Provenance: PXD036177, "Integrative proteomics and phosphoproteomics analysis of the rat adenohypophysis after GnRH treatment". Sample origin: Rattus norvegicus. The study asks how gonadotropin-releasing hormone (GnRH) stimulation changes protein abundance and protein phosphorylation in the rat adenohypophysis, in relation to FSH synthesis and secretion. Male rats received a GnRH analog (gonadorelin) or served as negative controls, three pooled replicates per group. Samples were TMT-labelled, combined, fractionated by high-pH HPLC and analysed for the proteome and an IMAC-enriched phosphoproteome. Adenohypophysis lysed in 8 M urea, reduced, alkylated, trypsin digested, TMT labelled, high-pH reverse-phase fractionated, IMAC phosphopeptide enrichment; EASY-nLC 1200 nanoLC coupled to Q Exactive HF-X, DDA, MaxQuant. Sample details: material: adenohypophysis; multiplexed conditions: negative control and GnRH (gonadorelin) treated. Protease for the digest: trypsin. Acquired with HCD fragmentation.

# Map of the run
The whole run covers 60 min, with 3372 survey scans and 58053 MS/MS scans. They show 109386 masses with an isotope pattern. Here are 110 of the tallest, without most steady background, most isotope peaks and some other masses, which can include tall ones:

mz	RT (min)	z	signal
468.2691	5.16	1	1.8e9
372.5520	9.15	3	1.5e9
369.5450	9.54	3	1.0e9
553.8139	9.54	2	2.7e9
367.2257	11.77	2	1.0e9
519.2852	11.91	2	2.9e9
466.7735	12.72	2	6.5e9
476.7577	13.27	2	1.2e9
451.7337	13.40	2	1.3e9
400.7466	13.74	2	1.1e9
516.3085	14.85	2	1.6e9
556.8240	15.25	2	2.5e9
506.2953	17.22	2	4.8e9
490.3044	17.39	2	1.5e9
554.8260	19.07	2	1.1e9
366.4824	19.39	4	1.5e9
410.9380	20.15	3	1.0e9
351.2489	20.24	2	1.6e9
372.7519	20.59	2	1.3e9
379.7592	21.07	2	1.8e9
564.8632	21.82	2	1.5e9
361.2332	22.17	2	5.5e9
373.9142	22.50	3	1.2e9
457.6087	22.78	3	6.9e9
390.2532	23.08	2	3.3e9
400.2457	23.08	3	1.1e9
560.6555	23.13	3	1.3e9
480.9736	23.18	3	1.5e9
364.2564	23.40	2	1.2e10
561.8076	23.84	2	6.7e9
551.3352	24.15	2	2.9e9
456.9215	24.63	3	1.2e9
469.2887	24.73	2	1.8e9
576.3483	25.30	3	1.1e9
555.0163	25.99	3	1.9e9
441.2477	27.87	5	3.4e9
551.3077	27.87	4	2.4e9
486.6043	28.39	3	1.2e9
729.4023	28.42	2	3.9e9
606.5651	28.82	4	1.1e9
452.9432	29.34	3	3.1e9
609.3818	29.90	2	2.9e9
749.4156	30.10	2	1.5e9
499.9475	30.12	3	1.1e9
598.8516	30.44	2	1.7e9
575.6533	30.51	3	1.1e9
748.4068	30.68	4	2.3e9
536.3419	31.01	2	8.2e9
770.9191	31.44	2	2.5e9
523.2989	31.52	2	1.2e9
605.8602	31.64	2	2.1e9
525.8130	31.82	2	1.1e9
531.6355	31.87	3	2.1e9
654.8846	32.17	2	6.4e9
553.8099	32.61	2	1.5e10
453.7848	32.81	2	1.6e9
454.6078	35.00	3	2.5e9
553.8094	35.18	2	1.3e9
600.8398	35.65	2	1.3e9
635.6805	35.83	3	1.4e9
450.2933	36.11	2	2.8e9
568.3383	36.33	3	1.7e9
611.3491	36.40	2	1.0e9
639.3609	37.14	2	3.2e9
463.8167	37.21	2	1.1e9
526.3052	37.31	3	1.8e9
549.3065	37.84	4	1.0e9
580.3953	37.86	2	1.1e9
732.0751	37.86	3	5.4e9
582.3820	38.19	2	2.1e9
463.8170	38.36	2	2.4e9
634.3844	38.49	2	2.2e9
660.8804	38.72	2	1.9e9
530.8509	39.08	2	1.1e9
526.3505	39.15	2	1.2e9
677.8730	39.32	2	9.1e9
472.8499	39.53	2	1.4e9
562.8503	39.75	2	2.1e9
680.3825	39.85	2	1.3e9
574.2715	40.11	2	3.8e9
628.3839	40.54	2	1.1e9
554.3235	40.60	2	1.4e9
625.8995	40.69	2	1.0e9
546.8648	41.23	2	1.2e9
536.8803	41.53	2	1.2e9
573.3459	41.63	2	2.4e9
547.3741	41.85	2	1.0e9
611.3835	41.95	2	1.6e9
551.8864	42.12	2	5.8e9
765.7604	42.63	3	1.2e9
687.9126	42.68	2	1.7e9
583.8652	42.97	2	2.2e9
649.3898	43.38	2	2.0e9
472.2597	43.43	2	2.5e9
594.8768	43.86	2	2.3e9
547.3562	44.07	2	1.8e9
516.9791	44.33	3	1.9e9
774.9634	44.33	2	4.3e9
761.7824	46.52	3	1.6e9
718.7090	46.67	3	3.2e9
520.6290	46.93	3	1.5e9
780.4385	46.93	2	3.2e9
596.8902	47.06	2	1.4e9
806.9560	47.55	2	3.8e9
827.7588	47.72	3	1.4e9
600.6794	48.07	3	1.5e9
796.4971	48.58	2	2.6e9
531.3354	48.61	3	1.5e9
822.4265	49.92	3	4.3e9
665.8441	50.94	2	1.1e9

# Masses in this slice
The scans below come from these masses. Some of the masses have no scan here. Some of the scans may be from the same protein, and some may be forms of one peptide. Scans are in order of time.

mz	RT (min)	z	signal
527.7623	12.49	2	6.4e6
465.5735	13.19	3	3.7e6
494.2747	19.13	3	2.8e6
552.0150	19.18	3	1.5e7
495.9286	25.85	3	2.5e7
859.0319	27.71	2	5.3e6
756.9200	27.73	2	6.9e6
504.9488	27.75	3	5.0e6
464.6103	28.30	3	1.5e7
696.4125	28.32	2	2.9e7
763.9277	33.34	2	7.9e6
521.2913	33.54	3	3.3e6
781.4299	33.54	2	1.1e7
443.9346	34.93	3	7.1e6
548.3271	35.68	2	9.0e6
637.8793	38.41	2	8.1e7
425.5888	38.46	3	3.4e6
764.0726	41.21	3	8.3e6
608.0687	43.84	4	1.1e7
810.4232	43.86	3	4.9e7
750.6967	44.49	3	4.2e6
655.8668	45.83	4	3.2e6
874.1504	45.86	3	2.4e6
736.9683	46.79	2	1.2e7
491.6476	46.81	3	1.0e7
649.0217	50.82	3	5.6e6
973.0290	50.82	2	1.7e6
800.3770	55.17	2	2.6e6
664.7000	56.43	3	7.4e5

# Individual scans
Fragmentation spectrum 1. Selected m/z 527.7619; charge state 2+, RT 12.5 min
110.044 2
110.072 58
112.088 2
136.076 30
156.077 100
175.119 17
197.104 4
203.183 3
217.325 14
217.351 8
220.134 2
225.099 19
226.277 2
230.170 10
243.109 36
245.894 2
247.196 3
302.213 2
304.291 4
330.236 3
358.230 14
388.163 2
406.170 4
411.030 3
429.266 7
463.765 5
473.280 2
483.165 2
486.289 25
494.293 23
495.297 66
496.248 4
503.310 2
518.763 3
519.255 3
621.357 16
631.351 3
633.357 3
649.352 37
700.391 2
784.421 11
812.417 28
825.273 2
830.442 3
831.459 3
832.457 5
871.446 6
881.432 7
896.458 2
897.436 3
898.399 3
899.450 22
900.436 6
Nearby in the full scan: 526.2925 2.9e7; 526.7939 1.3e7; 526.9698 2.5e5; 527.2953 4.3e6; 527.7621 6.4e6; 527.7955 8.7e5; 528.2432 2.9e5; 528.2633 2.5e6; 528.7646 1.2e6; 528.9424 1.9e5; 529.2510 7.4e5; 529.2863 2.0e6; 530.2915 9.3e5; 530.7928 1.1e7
Interpretation: (+229.16)-QAGYYSH (prob. 0.99)
Protein: Vacuolar protein sorting-associated protein 11 homolog (Vps11, D3ZTB4)
Identified fragments: [(156.077, "y1"), (243.109, "y2"), (406.170, "y3"), (358.230, "b1"), (429.266, "b2"), (486.289, "b3"), (649.352, "b4"), (812.417, "b5"), (899.450, "b6"), (225.099, "y2-H2O"), (388.163, "y3-H2O"), (881.432, "b6-H2O"), (330.236, "a1"), (621.357, "a4"), (784.421, "a5"), (518.763, "p-H2O++"), (519.255, "p-NH3++"), (110.072, "H immonium"), (136.076, "Y immonium"), (230.170, "whole tag")]

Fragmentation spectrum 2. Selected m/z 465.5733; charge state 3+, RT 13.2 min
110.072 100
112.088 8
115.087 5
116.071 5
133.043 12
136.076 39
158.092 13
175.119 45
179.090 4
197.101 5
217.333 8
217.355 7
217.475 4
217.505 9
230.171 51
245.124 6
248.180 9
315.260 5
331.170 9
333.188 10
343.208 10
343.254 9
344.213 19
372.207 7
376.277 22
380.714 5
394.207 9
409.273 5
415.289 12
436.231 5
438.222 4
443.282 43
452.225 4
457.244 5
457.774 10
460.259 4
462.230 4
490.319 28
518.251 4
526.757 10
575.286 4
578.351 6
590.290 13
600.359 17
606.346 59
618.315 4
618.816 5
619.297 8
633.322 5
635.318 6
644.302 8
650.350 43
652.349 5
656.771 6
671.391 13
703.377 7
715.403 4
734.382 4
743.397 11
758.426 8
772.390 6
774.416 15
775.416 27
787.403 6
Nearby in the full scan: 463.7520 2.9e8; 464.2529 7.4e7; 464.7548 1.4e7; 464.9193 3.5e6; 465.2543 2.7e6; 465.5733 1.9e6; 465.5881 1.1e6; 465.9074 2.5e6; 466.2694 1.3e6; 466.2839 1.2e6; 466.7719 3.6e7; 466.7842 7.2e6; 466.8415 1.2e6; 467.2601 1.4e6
Interpretation: (+229.16)-C(+57.02)RDVYEPAR (prob. 0.99)
Protein: ADP-ribosylhydrolase ARH3 (Adprs, F7FP45)
Identified fragments: [(175.119, "y1"), (343.208, "y3"), (635.318, "y5"), (734.382, "y6"), (331.170, "b3++"), (462.230, "b5++"), (526.757, "b6++"), (575.286, "b7++"), (158.092, "y1-NH3"), (644.302, "b3-NH3"), (518.251, "b6-NH3++"), (633.322, "a3"), (112.088, "R-NH3 immonium"), (133.043, "C(cam) immonium"), (136.076, "Y immonium"), (230.171, "whole tag")]

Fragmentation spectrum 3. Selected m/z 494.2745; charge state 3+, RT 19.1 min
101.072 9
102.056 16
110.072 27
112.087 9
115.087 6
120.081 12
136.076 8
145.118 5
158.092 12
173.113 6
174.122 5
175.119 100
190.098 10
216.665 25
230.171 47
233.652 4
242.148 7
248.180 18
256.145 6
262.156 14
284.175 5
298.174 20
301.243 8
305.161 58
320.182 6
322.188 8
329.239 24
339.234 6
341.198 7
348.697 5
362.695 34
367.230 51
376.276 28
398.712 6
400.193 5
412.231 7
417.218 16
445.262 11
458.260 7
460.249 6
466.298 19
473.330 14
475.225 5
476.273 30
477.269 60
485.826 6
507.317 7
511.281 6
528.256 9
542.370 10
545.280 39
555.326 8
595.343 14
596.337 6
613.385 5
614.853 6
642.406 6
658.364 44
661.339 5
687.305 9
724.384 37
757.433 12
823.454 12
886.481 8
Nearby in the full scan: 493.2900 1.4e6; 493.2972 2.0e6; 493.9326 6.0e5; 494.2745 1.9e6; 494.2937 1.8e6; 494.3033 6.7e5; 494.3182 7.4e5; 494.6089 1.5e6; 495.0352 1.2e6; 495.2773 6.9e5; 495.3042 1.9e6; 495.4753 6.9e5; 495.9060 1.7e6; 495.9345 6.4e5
Interpretation: (+229.16)-HVEEVLQNQR (prob. 0.99)
Protein: Tripartite motif-containing 66 (Trim66, F1M6Z0)
Identified fragments: [(175.119, "y1"), (417.218, "y3"), (545.280, "y4"), (658.364, "y5"), (757.433, "y6"), (886.481, "y7"), (367.230, "b1"), (466.298, "b2"), (233.652, "b2++"), (595.343, "b3"), (298.174, "b3++"), (724.384, "b4"), (362.695, "b4++"), (823.454, "b5"), (412.231, "b5++"), (158.092, "y1-NH3"), (400.193, "y3-NH3"), (528.256, "y4-NH3"), (339.234, "a1"), (242.148, "int(LQ)"), (101.072, "Q immonium"), (102.056, "E immonium"), (110.072, "H immonium"), (112.087, "R-NH3 immonium"), (230.171, "whole tag")]

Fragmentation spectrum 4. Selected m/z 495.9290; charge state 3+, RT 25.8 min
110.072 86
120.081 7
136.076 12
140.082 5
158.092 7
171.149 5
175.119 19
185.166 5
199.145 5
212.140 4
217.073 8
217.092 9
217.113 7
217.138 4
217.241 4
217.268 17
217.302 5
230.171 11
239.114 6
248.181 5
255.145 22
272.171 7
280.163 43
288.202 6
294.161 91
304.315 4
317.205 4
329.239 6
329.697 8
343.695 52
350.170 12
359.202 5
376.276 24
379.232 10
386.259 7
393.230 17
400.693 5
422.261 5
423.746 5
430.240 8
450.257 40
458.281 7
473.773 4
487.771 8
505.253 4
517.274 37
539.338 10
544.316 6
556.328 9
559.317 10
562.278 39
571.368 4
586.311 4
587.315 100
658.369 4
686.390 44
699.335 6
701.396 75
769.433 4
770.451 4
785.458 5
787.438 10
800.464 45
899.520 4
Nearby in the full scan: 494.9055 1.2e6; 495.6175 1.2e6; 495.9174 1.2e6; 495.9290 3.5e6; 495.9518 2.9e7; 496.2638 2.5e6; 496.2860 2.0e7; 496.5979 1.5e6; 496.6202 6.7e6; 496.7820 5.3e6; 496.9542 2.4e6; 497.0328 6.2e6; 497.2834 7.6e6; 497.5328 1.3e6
Interpretation: (+229.16)-VELDTHGC(+57.02)GLR (prob. 0.99)
Protein: Vacuolar protein sorting-associated protein 11 homolog (Vps11, D3ZTB4)
Identified fragments: [(175.119, "y1"), (288.202, "y2"), (505.253, "y4"), (562.278, "y5"), (699.335, "y6"), (350.170, "y6++"), (400.693, "y7++"), (329.239, "b1"), (458.281, "b2"), (571.368, "b3"), (686.390, "b4"), (787.438, "b5"), (158.092, "y1-NH3"), (769.433, "b5-H2O"), (110.072, "H immonium"), (230.171, "whole tag")]
Probably co-isolated: (+229.16)-GYHVVLASASPR [z=3] - y2 272.171, y3 359.202, y4 430.240, b2 450.257, y5 517.274, b3 587.315, y7 701.396, y8 800.464

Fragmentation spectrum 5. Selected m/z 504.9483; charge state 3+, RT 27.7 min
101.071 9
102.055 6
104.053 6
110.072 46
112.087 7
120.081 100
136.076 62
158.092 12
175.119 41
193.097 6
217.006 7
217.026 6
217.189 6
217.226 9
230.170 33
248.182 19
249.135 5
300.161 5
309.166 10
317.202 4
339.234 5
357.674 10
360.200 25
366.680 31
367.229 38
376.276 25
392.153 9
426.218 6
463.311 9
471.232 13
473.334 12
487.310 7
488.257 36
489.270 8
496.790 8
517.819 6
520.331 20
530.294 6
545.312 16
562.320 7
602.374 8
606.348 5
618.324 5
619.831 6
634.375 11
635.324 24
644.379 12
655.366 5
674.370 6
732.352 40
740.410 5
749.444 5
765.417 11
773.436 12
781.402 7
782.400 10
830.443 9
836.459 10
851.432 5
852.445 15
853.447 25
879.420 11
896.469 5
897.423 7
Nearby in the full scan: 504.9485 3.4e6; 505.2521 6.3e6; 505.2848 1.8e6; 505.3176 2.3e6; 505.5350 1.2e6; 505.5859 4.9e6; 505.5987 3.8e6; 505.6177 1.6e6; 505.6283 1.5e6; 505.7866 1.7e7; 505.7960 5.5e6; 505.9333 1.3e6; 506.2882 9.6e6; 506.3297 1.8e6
Interpretation: (+229.16)-SVEVEGYGSK(+229.16) (prob. 0.99)
Protein: ATP-dependent RNA helicase DHX30 (Dhx30, Q5BJS0)
Identified fragments: [(376.276, "y1"), (463.311, "y2"), (520.331, "y3"), (740.410, "y5"), (317.202, "b1"), (545.312, "b3"), (644.379, "b4"), (773.436, "b5"), (830.443, "b6"), (851.432, "y6-H2O"), (852.445, "y6-NH3"), (102.055, "E immonium"), (136.076, "Y immonium"), (230.170, "whole tag")]

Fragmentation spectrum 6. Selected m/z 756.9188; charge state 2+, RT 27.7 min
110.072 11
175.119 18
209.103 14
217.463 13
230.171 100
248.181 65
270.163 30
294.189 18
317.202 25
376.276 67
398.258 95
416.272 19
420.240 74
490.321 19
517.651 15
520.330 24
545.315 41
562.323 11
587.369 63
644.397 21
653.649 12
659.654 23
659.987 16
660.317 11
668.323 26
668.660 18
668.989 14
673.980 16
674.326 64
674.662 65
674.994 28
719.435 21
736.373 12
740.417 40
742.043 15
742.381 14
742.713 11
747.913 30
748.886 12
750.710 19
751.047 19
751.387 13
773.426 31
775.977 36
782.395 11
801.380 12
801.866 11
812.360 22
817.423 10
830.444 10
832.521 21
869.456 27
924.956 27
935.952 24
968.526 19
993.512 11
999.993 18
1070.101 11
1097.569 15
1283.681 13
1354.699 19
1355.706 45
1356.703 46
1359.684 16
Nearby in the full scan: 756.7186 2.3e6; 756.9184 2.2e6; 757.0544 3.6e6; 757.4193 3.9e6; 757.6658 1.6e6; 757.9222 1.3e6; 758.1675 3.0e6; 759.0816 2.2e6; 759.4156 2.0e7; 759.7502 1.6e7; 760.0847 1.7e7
The same neutral mass as scan 5, in a different charge state and at about the same time. Recurring here: that scan's b1, b3, b5, b6, y1, y3 and y5.
Interpretation: (+229.16)-SVEVEGYGSK(+229.16) (prob. 0.99)
Protein: ATP-dependent RNA helicase DHX30 (Dhx30, Q5BJS0)
Identified fragments: [(376.276, "y1"), (520.330, "y3"), (740.417, "y5"), (869.456, "y6"), (968.526, "y7"), (1097.569, "y8"), (317.202, "b1"), (416.272, "b2"), (545.315, "b3"), (773.426, "b5"), (830.444, "b6"), (993.512, "b7"), (398.258, "b2-H2O"), (747.913, "p-H2O++"), (230.171, "whole tag")]

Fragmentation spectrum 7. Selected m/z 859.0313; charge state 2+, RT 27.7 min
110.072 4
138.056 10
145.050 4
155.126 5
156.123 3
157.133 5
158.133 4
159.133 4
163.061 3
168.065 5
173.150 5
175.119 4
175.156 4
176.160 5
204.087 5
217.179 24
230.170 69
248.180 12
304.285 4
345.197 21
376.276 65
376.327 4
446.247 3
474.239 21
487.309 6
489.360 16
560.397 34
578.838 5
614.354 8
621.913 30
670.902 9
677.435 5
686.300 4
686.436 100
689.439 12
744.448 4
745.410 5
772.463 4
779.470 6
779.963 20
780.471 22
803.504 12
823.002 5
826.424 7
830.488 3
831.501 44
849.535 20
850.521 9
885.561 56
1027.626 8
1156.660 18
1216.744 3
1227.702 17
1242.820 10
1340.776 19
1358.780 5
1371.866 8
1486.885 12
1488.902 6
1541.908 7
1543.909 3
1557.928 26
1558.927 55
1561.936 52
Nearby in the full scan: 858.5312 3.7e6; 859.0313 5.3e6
Interpretation: (+229.16)-DEK(+229.16)PVEAIK(+229.16) picked at isotope +1 (prob. 0.99)
Protein: DnaJ homolog subfamily C member 3 (Dnajc3, Q9R0T3)
Identified fragments: [(376.276, "y1"), (489.360, "y2"), (560.397, "y3"), (689.439, "y4"), (885.561, "y6"), (1242.820, "y7"), (621.913, "y7++"), (1371.866, "y8"), (686.436, "y8++"), (345.197, "b1"), (474.239, "b2"), (831.501, "b3"), (1027.626, "b5"), (1156.660, "b6"), (578.838, "b6++"), (1227.702, "b7"), (614.354, "b7++"), (1340.776, "b8"), (670.902, "b8++"), (677.435, "y8-H2O++"), (446.247, "a2"), (803.504, "a3"), (487.309, "int(EK(+229.16))"), (230.170, "whole tag")]

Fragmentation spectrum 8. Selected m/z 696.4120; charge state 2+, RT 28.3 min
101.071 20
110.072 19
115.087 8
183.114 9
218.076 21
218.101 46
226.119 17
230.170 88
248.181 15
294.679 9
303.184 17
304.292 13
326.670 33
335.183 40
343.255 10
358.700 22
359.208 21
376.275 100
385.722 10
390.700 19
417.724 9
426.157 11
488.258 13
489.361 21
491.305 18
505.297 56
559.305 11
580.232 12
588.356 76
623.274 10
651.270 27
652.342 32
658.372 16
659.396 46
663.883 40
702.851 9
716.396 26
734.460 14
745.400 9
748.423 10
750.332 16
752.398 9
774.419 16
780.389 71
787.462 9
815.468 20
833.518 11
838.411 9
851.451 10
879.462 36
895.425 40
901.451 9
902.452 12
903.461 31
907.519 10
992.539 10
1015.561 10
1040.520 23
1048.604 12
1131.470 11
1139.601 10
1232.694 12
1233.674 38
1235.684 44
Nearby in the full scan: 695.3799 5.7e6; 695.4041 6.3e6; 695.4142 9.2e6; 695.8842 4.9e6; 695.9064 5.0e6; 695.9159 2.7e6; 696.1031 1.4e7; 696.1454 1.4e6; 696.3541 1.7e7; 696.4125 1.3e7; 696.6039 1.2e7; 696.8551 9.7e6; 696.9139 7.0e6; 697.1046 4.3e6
Interpretation: (+229.16)-EEAVSASLK(+229.16) (prob. 0.99)
Protein: Lumican (Lum, P51886)
Identified fragments: [(376.275, "y1"), (489.361, "y2"), (734.460, "y5"), (833.518, "y6"), (359.208, "b1"), (488.258, "b2"), (658.372, "b4"), (745.400, "b5"), (903.461, "b7"), (230.170, "whole tag")]
Probably co-isolated: (+229.16)-FQM(+15.99)QVLPQC(+57.02)GHAVHEDAPDK(+229.16) [z=4] - y2 491.305, b2 505.297, y3 588.356, y4 659.396, y5 774.419, b4 780.389, b5 879.462, b6 992.539, y7 1040.520

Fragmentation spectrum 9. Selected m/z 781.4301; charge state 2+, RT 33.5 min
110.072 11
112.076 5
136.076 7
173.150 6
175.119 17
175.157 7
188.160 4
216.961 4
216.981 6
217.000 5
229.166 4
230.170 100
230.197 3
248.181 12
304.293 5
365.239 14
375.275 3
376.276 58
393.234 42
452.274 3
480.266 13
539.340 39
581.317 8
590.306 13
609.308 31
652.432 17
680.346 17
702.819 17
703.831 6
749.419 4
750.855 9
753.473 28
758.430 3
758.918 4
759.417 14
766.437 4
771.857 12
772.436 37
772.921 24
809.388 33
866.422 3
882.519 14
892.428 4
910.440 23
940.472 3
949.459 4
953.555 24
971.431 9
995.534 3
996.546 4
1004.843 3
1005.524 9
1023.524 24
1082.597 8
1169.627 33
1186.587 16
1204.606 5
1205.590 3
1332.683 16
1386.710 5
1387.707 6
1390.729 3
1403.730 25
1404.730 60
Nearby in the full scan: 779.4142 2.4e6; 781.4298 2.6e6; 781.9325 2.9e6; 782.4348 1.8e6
Interpretation: (+229.16)-YSEAETLYK(+229.16) (prob. 0.99)
Protein: Kinesin light chain 4 (Klc4, Q5PQM2)
Identified fragments: [(376.276, "y1"), (539.340, "y2"), (652.432, "y3"), (753.473, "y4"), (882.519, "y5"), (953.555, "y6"), (1082.597, "y7"), (1169.627, "y8"), (393.234, "b1"), (480.266, "b2"), (609.308, "b3"), (680.346, "b4"), (809.388, "b5"), (910.440, "b6"), (1023.524, "b7"), (1186.587, "b8"), (892.428, "b6-H2O"), (365.239, "a1"), (452.274, "a2"), (581.317, "a3"), (995.534, "a7"), (772.921, "p-NH3++"), (136.076, "Y immonium"), (230.170, "whole tag"), (996.546, "a7 isotope")]

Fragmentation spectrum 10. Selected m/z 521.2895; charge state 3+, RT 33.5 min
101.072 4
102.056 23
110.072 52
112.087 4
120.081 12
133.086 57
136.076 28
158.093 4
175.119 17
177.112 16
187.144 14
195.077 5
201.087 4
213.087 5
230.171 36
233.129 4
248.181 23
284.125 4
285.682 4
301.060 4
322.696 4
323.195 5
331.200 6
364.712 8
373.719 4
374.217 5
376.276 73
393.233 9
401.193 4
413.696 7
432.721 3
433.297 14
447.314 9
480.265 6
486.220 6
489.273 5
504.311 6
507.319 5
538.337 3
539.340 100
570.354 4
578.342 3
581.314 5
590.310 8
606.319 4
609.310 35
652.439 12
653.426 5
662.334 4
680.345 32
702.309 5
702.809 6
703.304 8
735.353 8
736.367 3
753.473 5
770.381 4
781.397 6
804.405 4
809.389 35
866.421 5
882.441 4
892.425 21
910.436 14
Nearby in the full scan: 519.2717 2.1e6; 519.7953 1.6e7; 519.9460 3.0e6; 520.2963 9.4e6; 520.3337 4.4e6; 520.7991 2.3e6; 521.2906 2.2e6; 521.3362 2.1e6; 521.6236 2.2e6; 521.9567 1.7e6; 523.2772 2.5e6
Same neutral mass as scan 9, in a different charge state and at about the same time. Shared peaks include that scan's b2, b3, b4, b5, b6, y1, y2 and y4.
Interpretation: (+229.16)-YSEAETLYK(+229.16) (prob. 0.99)
Protein: Kinesin light chain 4 (Klc4, Q5PQM2)
Identified fragments: [(376.276, "y1"), (539.340, "y2"), (753.473, "y4"), (393.233, "b1"), (480.265, "b2"), (609.310, "b3"), (680.345, "b4"), (809.389, "b5"), (910.436, "b6"), (662.334, "b4-H2O"), (892.425, "b6-H2O"), (581.314, "a3"), (781.397, "a5"), (882.441, "a6"), (201.087, "int(EA)"), (102.056, "E immonium"), (136.076, "Y immonium"), (230.171, "whole tag")]

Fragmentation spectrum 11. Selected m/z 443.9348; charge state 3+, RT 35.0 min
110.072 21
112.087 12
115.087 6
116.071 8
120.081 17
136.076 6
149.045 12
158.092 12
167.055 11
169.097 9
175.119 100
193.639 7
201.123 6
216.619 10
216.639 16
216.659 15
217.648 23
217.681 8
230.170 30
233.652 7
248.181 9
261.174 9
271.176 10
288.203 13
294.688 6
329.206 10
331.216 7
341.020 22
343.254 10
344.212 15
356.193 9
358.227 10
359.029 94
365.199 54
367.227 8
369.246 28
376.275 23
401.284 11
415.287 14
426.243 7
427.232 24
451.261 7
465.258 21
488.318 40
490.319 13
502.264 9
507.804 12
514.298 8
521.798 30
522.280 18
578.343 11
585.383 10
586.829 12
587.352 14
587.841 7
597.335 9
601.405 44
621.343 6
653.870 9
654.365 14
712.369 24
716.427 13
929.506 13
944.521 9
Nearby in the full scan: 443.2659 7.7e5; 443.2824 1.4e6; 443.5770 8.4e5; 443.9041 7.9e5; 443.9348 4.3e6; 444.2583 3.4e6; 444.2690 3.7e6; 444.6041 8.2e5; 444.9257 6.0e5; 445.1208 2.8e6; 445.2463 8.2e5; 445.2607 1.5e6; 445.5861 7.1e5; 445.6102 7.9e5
Interpretation: (+229.16)-RPMDLSIIR (prob. 0.99)
Protein: Tripartite motif-containing 66 (Trim66, F1M6Z0)
Identified fragments: [(175.119, "y1"), (288.203, "y2"), (401.284, "y3"), (488.318, "y4"), (601.405, "y5"), (716.427, "y6"), (944.521, "y8"), (193.639, "b1++"), (365.199, "b4++"), (929.506, "b6"), (465.258, "b6++"), (521.798, "b7++"), (578.343, "b8++"), (158.092, "y1-NH3"), (271.176, "y2-NH3"), (233.652, "b2-NH3++"), (597.335, "b3-NH3"), (712.369, "b4-NH3"), (356.193, "b4-H2O++"), (201.123, "int(LS)"), (112.087, "R-NH3 immonium"), (230.170, "whole tag")]

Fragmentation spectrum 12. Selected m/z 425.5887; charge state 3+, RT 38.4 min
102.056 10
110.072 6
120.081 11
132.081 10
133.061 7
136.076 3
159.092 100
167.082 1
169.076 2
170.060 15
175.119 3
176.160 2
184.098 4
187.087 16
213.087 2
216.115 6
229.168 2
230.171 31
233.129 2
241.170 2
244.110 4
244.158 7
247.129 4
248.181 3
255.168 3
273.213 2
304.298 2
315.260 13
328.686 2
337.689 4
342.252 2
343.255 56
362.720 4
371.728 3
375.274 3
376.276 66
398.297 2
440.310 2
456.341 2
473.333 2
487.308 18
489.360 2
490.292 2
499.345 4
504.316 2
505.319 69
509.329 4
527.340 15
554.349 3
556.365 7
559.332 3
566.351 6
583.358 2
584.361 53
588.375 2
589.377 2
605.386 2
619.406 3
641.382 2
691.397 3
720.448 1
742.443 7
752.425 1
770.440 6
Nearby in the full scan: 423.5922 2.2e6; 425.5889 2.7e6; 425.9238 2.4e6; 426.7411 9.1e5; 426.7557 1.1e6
Interpretation: (+229.16)-LPSGWEK(+229.16) (prob. 0.99)
Protein: Peptidyl-prolyl cis-trans isomerase (Pin1, B0BNL2)
Identified fragments: [(376.276, "y1"), (505.319, "y2"), (691.397, "y3"), (343.255, "b1"), (440.310, "b2"), (527.340, "b3"), (584.361, "b4"), (770.440, "b5"), (487.308, "y2-H2O"), (244.158, "y2-H2O++"), (337.689, "y3-NH3++"), (509.329, "b3-H2O"), (566.351, "b4-H2O"), (752.425, "b5-H2O"), (315.260, "a1"), (499.345, "a3"), (556.365, "a4"), (742.443, "a5"), (216.115, "int(GW-CO)"), (244.110, "int(GW)"), (102.056, "E immonium"), (159.092, "W immonium"), (230.171, "whole tag")]

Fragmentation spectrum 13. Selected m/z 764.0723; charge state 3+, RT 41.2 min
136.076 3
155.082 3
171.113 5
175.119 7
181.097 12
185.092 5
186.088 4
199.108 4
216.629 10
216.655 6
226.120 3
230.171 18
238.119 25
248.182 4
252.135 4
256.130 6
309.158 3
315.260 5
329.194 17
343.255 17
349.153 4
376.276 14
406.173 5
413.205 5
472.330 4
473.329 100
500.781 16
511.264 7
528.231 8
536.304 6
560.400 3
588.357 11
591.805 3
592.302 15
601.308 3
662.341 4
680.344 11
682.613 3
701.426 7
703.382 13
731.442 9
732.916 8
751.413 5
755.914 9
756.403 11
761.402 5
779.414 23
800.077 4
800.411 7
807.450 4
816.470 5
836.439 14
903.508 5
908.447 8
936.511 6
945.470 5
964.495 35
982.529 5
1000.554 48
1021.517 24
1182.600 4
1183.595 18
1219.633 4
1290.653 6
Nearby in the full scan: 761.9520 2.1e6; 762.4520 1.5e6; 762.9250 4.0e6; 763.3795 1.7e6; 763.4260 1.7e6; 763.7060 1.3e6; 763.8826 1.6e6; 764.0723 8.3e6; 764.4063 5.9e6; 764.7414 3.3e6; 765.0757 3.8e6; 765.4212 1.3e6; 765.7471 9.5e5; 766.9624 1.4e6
Interpretation: (+229.16)-FTDSVGQGPTAPSLDDPK(+229.16) (prob. 0.99)
Protein: Tripartite motif-containing 66 (Trim66, F1M6Z0)
Identified fragments: [(376.276, "y1"), (473.329, "y2"), (588.357, "y3"), (703.382, "y4"), (816.470, "y5"), (903.508, "y6"), (1000.554, "y7"), (500.781, "y7++"), (536.304, "y8++"), (756.403, "y13++"), (680.344, "b4"), (779.414, "b5"), (836.439, "b6"), (964.495, "b7"), (1021.517, "b8"), (1290.653, "b11"), (662.341, "b4-H2O"), (761.402, "b5-H2O"), (155.082, "int(GP)"), (171.113, "int(PT-CO)"), (181.097, "int(PT-H2O)"), (185.092, "int(PS)"), (186.088, "int(GQ)"), (199.108, "int(PT)"), (238.119, "int(GPT-H2O)"), (256.130, "int(GPT)"), (413.205, "int(PSLD)"), (528.231, "int(PSLDD)"), (230.171, "whole tag")]

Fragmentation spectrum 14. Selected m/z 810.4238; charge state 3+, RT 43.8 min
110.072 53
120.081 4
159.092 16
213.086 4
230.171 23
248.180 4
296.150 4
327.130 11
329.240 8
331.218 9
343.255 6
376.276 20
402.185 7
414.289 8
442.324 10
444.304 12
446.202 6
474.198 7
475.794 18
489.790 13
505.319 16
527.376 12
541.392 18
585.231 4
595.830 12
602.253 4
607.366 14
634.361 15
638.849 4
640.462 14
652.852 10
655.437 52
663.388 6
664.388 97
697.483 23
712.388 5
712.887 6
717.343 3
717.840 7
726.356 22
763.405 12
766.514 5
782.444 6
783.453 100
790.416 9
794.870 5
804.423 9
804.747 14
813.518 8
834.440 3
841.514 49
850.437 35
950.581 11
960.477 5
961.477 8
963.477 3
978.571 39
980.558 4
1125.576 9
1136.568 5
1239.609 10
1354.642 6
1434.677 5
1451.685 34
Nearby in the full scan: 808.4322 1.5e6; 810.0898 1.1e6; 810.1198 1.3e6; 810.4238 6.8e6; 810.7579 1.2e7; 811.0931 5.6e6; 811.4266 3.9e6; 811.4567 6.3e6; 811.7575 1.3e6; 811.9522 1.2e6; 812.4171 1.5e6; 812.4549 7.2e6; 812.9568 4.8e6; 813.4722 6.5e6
Interpretation: (+229.16)-LALQWHPDNFQSEEEK(+229.16) (prob. 0.99)
Protein: DnaJ homolog subfamily C member 3 (Dnajc3, Q9R0T3)
Identified fragments: [(376.276, "y1"), (505.319, "y2"), (634.361, "y3"), (763.405, "y4"), (850.437, "y5"), (1239.609, "y8"), (1354.642, "y9"), (1451.685, "y10"), (794.870, "y11++"), (343.255, "b1"), (414.289, "b2"), (527.376, "b3"), (655.437, "b4"), (841.514, "b5"), (978.571, "b6"), (489.790, "b6++"), (595.830, "b8++"), (652.852, "b9++"), (790.416, "b11++"), (960.477, "y6-H2O"), (961.477, "y6-NH3"), (717.343, "y10-H2O++"), (717.840, "y10-NH3++"), (813.518, "a5"), (950.581, "a6"), (804.423, "p-H2O+++"), (804.747, "p-NH3+++"), (213.086, "int(PD)"), (327.130, "int(PDN)"), (474.198, "int(PDNF)"), (110.072, "H immonium"), (120.081, "F immonium"), (159.092, "W immonium"), (230.171, "whole tag")]

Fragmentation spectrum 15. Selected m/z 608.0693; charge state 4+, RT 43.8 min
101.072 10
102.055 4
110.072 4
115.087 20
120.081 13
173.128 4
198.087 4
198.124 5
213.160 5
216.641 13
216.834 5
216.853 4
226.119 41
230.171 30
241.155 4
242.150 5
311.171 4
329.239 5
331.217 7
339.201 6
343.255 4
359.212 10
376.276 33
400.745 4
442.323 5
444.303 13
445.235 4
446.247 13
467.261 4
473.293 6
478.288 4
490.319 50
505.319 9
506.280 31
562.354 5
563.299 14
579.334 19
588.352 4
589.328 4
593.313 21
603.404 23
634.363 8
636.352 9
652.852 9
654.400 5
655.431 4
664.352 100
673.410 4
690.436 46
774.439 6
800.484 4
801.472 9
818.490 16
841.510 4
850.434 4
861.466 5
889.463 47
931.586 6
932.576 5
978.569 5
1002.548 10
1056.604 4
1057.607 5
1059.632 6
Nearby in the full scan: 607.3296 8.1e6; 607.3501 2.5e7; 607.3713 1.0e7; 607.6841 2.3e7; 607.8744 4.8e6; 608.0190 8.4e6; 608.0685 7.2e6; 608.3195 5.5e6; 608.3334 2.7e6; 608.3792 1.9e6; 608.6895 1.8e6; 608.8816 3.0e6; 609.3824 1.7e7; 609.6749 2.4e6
Same neutral mass as scan 14, at another charge and at about the same time. Recurring here: that scan's b4, b5, b6, b9++, y1, y2, y3 and y5.
Interpretation: (+229.16)-LALQWHPDNFQSEEEK(+229.16) (prob. 0.99)
Protein: DnaJ homolog subfamily C member 3 (Dnajc3, Q9R0T3)
Identified fragments: [(376.276, "y1"), (505.319, "y2"), (634.363, "y3"), (850.434, "y5"), (343.255, "b1"), (655.431, "b4"), (841.510, "b5"), (978.569, "b6"), (652.852, "b9++"), (1057.607, "b7-H2O"), (101.072, "Q immonium"), (102.055, "E immonium"), (110.072, "H immonium"), (120.081, "F immonium"), (230.171, "whole tag")]
Probably co-isolated: (+229.16)-TDFAPQLQSLNK(+229.16) [z=3] - b2 446.247, y2 490.319, b3 593.313, y3 603.404, b4 664.352, y4 690.436, y5 818.490, b6 889.463, b7 1002.548, y7 1059.632

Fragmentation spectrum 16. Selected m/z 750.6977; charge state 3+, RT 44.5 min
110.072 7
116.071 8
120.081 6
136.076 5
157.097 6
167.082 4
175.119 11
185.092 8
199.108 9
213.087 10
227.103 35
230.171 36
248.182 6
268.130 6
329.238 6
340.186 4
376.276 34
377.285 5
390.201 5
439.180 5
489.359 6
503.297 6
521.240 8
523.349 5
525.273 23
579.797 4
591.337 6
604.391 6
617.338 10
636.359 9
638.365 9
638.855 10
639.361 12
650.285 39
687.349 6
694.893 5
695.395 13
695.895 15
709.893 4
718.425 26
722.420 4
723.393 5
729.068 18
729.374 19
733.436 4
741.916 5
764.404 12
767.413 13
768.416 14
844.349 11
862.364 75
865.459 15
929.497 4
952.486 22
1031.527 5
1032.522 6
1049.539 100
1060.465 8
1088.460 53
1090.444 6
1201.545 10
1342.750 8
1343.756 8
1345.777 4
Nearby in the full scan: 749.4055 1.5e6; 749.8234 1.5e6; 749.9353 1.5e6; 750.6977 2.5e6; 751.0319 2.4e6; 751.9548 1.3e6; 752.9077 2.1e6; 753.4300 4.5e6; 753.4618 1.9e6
Interpretation: (+229.16)-C(+57.02)MEPDPEIPSTFNSLQR (prob. 0.99)
Protein: ADP-ribosylhydrolase ARH3 (Adprs, F7FP45)
Identified fragments: [(175.119, "y1"), (503.297, "y4"), (617.338, "y5"), (764.404, "y6"), (865.459, "y7"), (952.486, "y8"), (1049.539, "y9"), (525.273, "y9++"), (390.201, "b1"), (521.240, "b2"), (650.285, "b3"), (862.364, "b5"), (1088.460, "b7"), (1201.545, "b8"), (1031.527, "y9-H2O"), (844.349, "b5-H2O"), (1060.465, "a7"), (157.097, "int(PS-CO)"), (167.082, "int(PS-H2O)"), (185.092, "int(PS)"), (199.108, "int(EP-CO)"), (213.087, "int(PD)"), (227.103, "int(EP)"), (340.186, "int(PEI)"), (439.180, "int(EPDP)"), (120.081, "F immonium"), (230.171, "whole tag"), (1032.522, "y9-H2O isotope")]

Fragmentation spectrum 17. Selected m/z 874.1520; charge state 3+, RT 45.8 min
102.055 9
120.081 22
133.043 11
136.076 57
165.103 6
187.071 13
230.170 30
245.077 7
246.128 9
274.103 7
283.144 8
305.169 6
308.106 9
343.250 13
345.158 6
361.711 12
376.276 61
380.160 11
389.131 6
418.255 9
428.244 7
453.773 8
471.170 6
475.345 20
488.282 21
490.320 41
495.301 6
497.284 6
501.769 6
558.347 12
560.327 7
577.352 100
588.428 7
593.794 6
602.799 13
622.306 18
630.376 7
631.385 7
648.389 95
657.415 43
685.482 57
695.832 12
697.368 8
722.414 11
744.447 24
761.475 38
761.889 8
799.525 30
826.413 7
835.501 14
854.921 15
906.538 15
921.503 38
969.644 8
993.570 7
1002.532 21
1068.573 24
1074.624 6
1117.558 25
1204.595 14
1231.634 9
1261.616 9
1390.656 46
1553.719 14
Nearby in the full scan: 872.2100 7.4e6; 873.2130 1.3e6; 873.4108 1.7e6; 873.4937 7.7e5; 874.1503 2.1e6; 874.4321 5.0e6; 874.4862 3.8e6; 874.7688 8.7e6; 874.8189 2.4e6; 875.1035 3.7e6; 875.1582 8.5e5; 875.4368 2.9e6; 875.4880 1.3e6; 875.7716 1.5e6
Interpretation: (+229.16)-QHNILASVGEDEEGINPLVK(+229.16) (prob. 0.99)
Protein: Vacuolar protein sorting-associated protein 11 homolog (Vps11, D3ZTB4)
Identified fragments: [(376.276, "y1"), (475.345, "y2"), (588.428, "y3"), (685.482, "y4"), (799.525, "y5"), (305.169, "b3++"), (722.414, "b4"), (361.711, "b4++"), (835.501, "b5"), (418.255, "b5++"), (906.538, "b6"), (453.773, "b6++"), (993.570, "b7"), (497.284, "b7++"), (697.368, "b11++"), (761.889, "b12++"), (826.413, "b13++"), (854.921, "b14++"), (488.282, "b7-H2O++"), (1074.624, "b8-H2O"), (102.055, "E immonium"), (230.170, "whole tag")]
Probably co-isolated: (+229.16)-ITNVSEEDSGEYFC(+57.02)LASNK(+229.16) [z=3] - y2 490.320, b3 558.347, y3 577.352, y4 648.389, b4 657.415, b5 744.447, y5 761.475, y6 921.503, b7 1002.532, y7 1068.573, b8 1117.558, b9 1204.595, y8 1231.634, b10 1261.616, b11 1390.656, b12 1553.719

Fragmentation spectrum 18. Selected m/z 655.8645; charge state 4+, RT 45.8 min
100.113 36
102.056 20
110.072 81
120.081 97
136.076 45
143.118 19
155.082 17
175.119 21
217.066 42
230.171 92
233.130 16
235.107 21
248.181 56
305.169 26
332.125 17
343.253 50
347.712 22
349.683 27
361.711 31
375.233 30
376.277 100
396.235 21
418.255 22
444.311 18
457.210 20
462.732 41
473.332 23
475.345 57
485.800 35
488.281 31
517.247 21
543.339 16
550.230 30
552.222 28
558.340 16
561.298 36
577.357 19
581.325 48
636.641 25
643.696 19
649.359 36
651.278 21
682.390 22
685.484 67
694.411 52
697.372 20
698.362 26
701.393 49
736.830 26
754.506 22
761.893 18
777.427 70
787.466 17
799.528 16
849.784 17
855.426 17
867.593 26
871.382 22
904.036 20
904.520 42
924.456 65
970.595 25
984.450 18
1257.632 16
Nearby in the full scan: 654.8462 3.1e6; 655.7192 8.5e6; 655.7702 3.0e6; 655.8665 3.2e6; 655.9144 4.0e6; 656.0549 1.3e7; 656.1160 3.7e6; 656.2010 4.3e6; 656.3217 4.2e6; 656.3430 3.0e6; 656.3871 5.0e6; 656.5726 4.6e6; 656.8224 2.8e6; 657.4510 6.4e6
The same neutral mass as scan 17, at another charge and at about the same time. The peaks in common include that scan's b4++, b5++, b11++, b12++, y1, y2, y4 and y5.
Interpretation: (+229.16)-QHNILASVGEDEEGINPLVK(+229.16) (prob. 0.90)
Protein: Vacuolar protein sorting-associated protein 11 homolog (Vps11, D3ZTB4)
Identified fragments: [(376.277, "y1"), (475.345, "y2"), (685.484, "y4"), (799.528, "y5"), (305.169, "b3++"), (361.711, "b4++"), (418.255, "b5++"), (697.372, "b11++"), (761.893, "b12++"), (488.281, "b7-H2O++"), (102.056, "E immonium"), (110.072, "H immonium"), (230.171, "whole tag")]

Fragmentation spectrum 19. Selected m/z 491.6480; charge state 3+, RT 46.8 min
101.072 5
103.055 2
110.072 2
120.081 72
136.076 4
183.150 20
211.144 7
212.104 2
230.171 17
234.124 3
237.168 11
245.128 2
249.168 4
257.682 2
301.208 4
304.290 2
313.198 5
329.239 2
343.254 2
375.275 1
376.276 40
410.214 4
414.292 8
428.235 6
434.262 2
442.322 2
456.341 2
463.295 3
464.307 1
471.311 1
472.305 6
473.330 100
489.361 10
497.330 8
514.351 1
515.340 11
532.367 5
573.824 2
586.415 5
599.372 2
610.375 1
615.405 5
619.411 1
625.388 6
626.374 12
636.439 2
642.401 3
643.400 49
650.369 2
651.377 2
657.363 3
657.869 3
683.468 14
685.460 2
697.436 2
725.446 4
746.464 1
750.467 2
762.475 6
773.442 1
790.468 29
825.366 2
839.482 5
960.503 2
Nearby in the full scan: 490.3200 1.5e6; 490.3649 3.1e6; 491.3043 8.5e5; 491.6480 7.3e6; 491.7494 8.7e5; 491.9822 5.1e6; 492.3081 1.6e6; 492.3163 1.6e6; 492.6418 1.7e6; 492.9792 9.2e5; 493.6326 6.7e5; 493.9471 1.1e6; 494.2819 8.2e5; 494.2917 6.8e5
Interpretation: (+229.16)-ALTQFPLPK(+229.16) (prob. 0.99)
Protein: ATP-dependent RNA helicase DHX30 (Dhx30, Q5BJS0)
Identified fragments: [(376.276, "y1"), (473.330, "y2"), (237.168, "y2++"), (586.415, "y3"), (683.468, "y4"), (301.208, "b1"), (414.292, "b2"), (515.340, "b3"), (643.400, "b4"), (790.468, "b5"), (497.330, "b3-H2O"), (625.388, "b4-H2O"), (626.374, "b4-NH3"), (773.442, "b5-NH3"), (615.405, "a4"), (762.475, "a5"), (183.150, "int(PL-CO)"), (211.144, "int(PL)"), (245.128, "int(FP)"), (101.072, "Q immonium"), (120.081, "F immonium"), (230.171, "whole tag")]

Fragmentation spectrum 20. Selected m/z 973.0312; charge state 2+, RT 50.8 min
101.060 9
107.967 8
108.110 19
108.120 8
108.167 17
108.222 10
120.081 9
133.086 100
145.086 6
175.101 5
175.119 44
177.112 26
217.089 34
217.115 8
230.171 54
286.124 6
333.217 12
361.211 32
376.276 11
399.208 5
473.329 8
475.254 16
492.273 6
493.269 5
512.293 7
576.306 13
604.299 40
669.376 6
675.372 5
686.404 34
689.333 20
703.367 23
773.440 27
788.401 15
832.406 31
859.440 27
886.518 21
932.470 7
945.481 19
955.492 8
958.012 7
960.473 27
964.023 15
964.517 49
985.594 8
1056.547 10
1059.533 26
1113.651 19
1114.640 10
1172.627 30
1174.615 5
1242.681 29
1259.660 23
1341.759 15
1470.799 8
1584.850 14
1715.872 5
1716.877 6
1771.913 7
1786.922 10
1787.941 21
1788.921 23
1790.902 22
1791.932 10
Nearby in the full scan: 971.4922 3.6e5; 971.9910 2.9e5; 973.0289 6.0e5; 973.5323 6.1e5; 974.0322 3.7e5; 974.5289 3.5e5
Interpretation: (+229.16)-MNEVEQVLSPGMLLR (prob. 0.99)
Protein: Serpin family A member 4 (Serpina4, A0ABK0LIE8)
Identified fragments: [(175.119, "y1"), (686.404, "y6"), (773.440, "y7"), (886.518, "y8"), (985.594, "y9"), (1113.651, "y10"), (1242.681, "y11"), (1341.759, "y12"), (1470.799, "y13"), (1584.850, "y14"), (361.211, "b1"), (475.254, "b2"), (604.299, "b3"), (703.367, "b4"), (832.406, "b5"), (960.473, "b6"), (1059.533, "b7"), (1172.627, "b8"), (1259.660, "b9"), (669.376, "y6-NH3"), (333.217, "a1"), (576.306, "a3"), (675.372, "a4"), (932.470, "a6"), (964.023, "p-H2O++"), (964.517, "p-NH3++"), (286.124, "int(PGM)"), (399.208, "int(PGML)"), (512.293, "int(PGMLL)"), (230.171, "whole tag")]

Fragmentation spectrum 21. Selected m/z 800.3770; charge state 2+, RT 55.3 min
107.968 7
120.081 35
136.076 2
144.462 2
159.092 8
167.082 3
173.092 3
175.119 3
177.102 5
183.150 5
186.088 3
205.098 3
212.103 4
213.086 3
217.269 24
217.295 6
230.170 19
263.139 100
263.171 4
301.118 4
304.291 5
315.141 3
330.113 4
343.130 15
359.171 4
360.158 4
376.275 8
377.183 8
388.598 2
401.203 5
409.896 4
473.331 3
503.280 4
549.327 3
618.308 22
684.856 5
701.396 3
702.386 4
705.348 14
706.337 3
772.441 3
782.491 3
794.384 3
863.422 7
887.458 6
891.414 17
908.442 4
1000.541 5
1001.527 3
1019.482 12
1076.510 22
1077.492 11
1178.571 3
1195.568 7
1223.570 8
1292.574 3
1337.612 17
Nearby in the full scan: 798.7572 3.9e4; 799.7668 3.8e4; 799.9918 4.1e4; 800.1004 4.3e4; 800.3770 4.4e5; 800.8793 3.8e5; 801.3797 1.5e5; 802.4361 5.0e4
Interpretation: (+229.16)-SWDSWQGFNPF (prob. 0.99)
Protein: DnaJ homolog subfamily C member 3 (Dnajc3, Q9R0T3)
Identified fragments: [(263.139, "y2"), (377.183, "y3"), (503.280, "b2"), (618.308, "b3"), (705.348, "b4"), (891.414, "b5"), (1019.482, "b6"), (1076.510, "b7"), (1223.570, "b8"), (1337.612, "b9"), (359.171, "y3-H2O"), (360.158, "y3-NH3"), (863.422, "a5"), (1195.568, "a8"), (177.102, "int(GF-CO)"), (186.088, "int(QG)"), (205.098, "int(GF)"), (212.103, "int(NP)"), (120.081, "F immonium"), (159.092, "W immonium"), (230.170, "whole tag")]

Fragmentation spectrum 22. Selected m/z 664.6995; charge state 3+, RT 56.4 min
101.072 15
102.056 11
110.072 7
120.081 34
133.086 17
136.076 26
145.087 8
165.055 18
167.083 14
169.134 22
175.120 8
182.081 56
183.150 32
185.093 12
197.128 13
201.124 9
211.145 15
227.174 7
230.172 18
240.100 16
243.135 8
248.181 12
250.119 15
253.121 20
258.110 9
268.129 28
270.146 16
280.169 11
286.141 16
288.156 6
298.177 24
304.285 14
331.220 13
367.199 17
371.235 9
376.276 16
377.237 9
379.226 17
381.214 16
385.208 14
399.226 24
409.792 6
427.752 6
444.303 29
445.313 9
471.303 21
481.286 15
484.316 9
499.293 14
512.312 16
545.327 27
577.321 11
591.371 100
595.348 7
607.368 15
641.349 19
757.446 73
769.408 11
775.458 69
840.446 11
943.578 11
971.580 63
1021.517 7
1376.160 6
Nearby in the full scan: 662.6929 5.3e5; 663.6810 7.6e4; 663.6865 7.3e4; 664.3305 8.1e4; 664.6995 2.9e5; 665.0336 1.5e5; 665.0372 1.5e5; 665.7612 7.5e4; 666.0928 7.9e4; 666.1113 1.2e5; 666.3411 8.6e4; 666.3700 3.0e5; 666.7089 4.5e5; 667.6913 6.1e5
Interpretation: no confident match

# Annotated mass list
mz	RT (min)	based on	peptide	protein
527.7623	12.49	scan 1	(+229.16)-QAGYYSH	Vps11
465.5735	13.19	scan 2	(+229.16)-C(+57.02)RDVYEPAR	Adprs
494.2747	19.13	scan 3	(+229.16)-HVEEVLQNQR	Trim66
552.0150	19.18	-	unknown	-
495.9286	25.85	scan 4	(+229.16)-VELDTHGC(+57.02)GLR	Vps11
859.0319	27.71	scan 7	(+229.16)-DEK(+229.16)PVEAIK(+229.16) picked at isotope +1	Dnajc3
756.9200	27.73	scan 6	(+229.16)-SVEVEGYGSK(+229.16)	Dhx30
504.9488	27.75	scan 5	(+229.16)-SVEVEGYGSK(+229.16)	Dhx30
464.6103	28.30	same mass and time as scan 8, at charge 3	(+229.16)-EEAVSASLK(+229.16)	Lum
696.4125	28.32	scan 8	(+229.16)-EEAVSASLK(+229.16)	Lum
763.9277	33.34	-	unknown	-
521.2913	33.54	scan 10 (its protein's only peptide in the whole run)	(+229.16)-YSEAETLYK(+229.16)	Klc4 (rests on one peptide)
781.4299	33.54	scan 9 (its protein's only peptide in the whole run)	(+229.16)-YSEAETLYK(+229.16)	Klc4 (rests on one peptide)
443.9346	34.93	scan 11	(+229.16)-RPMDLSIIR	Trim66
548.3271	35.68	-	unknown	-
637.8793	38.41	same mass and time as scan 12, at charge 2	(+229.16)-LPSGWEK(+229.16)	Pin1
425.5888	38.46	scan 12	(+229.16)-LPSGWEK(+229.16)	Pin1
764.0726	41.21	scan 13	(+229.16)-FTDSVGQGPTAPSLDDPK(+229.16)	Trim66
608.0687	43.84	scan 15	(+229.16)-LALQWHPDNFQSEEEK(+229.16)	Dnajc3
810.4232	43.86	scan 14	(+229.16)-LALQWHPDNFQSEEEK(+229.16)	Dnajc3
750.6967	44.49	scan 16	(+229.16)-C(+57.02)MEPDPEIPSTFNSLQR	Adprs
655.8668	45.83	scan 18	(+229.16)-QHNILASVGEDEEGINPLVK(+229.16)	Vps11
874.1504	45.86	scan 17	(+229.16)-QHNILASVGEDEEGINPLVK(+229.16)	Vps11
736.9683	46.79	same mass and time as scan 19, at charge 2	(+229.16)-ALTQFPLPK(+229.16)	Dhx30
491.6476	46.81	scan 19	(+229.16)-ALTQFPLPK(+229.16)	Dhx30
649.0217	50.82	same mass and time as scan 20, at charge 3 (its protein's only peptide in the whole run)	(+229.16)-MNEVEQVLSPGMLLR	Serpina4 (rests on one peptide)
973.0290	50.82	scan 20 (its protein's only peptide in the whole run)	(+229.16)-MNEVEQVLSPGMLLR	Serpina4 (rests on one peptide)
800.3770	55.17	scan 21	(+229.16)-SWDSWQGFNPF	Dnajc3
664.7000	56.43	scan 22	unknown	-

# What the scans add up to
- Scans 1, 4, 17 and 18: 3 peptides of Vacuolar protein sorting-associated protein 11 homolog (Vps11, D3ZTB4). These scans cover residues 95-114, 224-234 and 495-501 of its 941 residues.
- Scans 2 and 16: 2 peptides of ADP-ribosylhydrolase ARH3 (Adprs, F7FP45). These scans cover residues 138-146 and 293-309 of its 370 residues.
- Scans 3, 11 and 13: 3 peptides of Tripartite motif-containing 66 (Trim66, F1M6Z0). These scans cover residues 205-214, 908-925 and 1215-1223 of its 1354 residues.
- Scans 5, 6 and 19: 2 peptides of ATP-dependent RNA helicase DHX30 (Dhx30, Q5BJS0). These scans cover residues 96-105 and 238-246 of its 1194 residues.
- Scans 7, 14, 15 and 21: 3 peptides of DnaJ homolog subfamily C member 3 (Dnajc3, Q9R0T3). These scans cover residues 319-327, 417-432 and 481-491 of its 504 residues.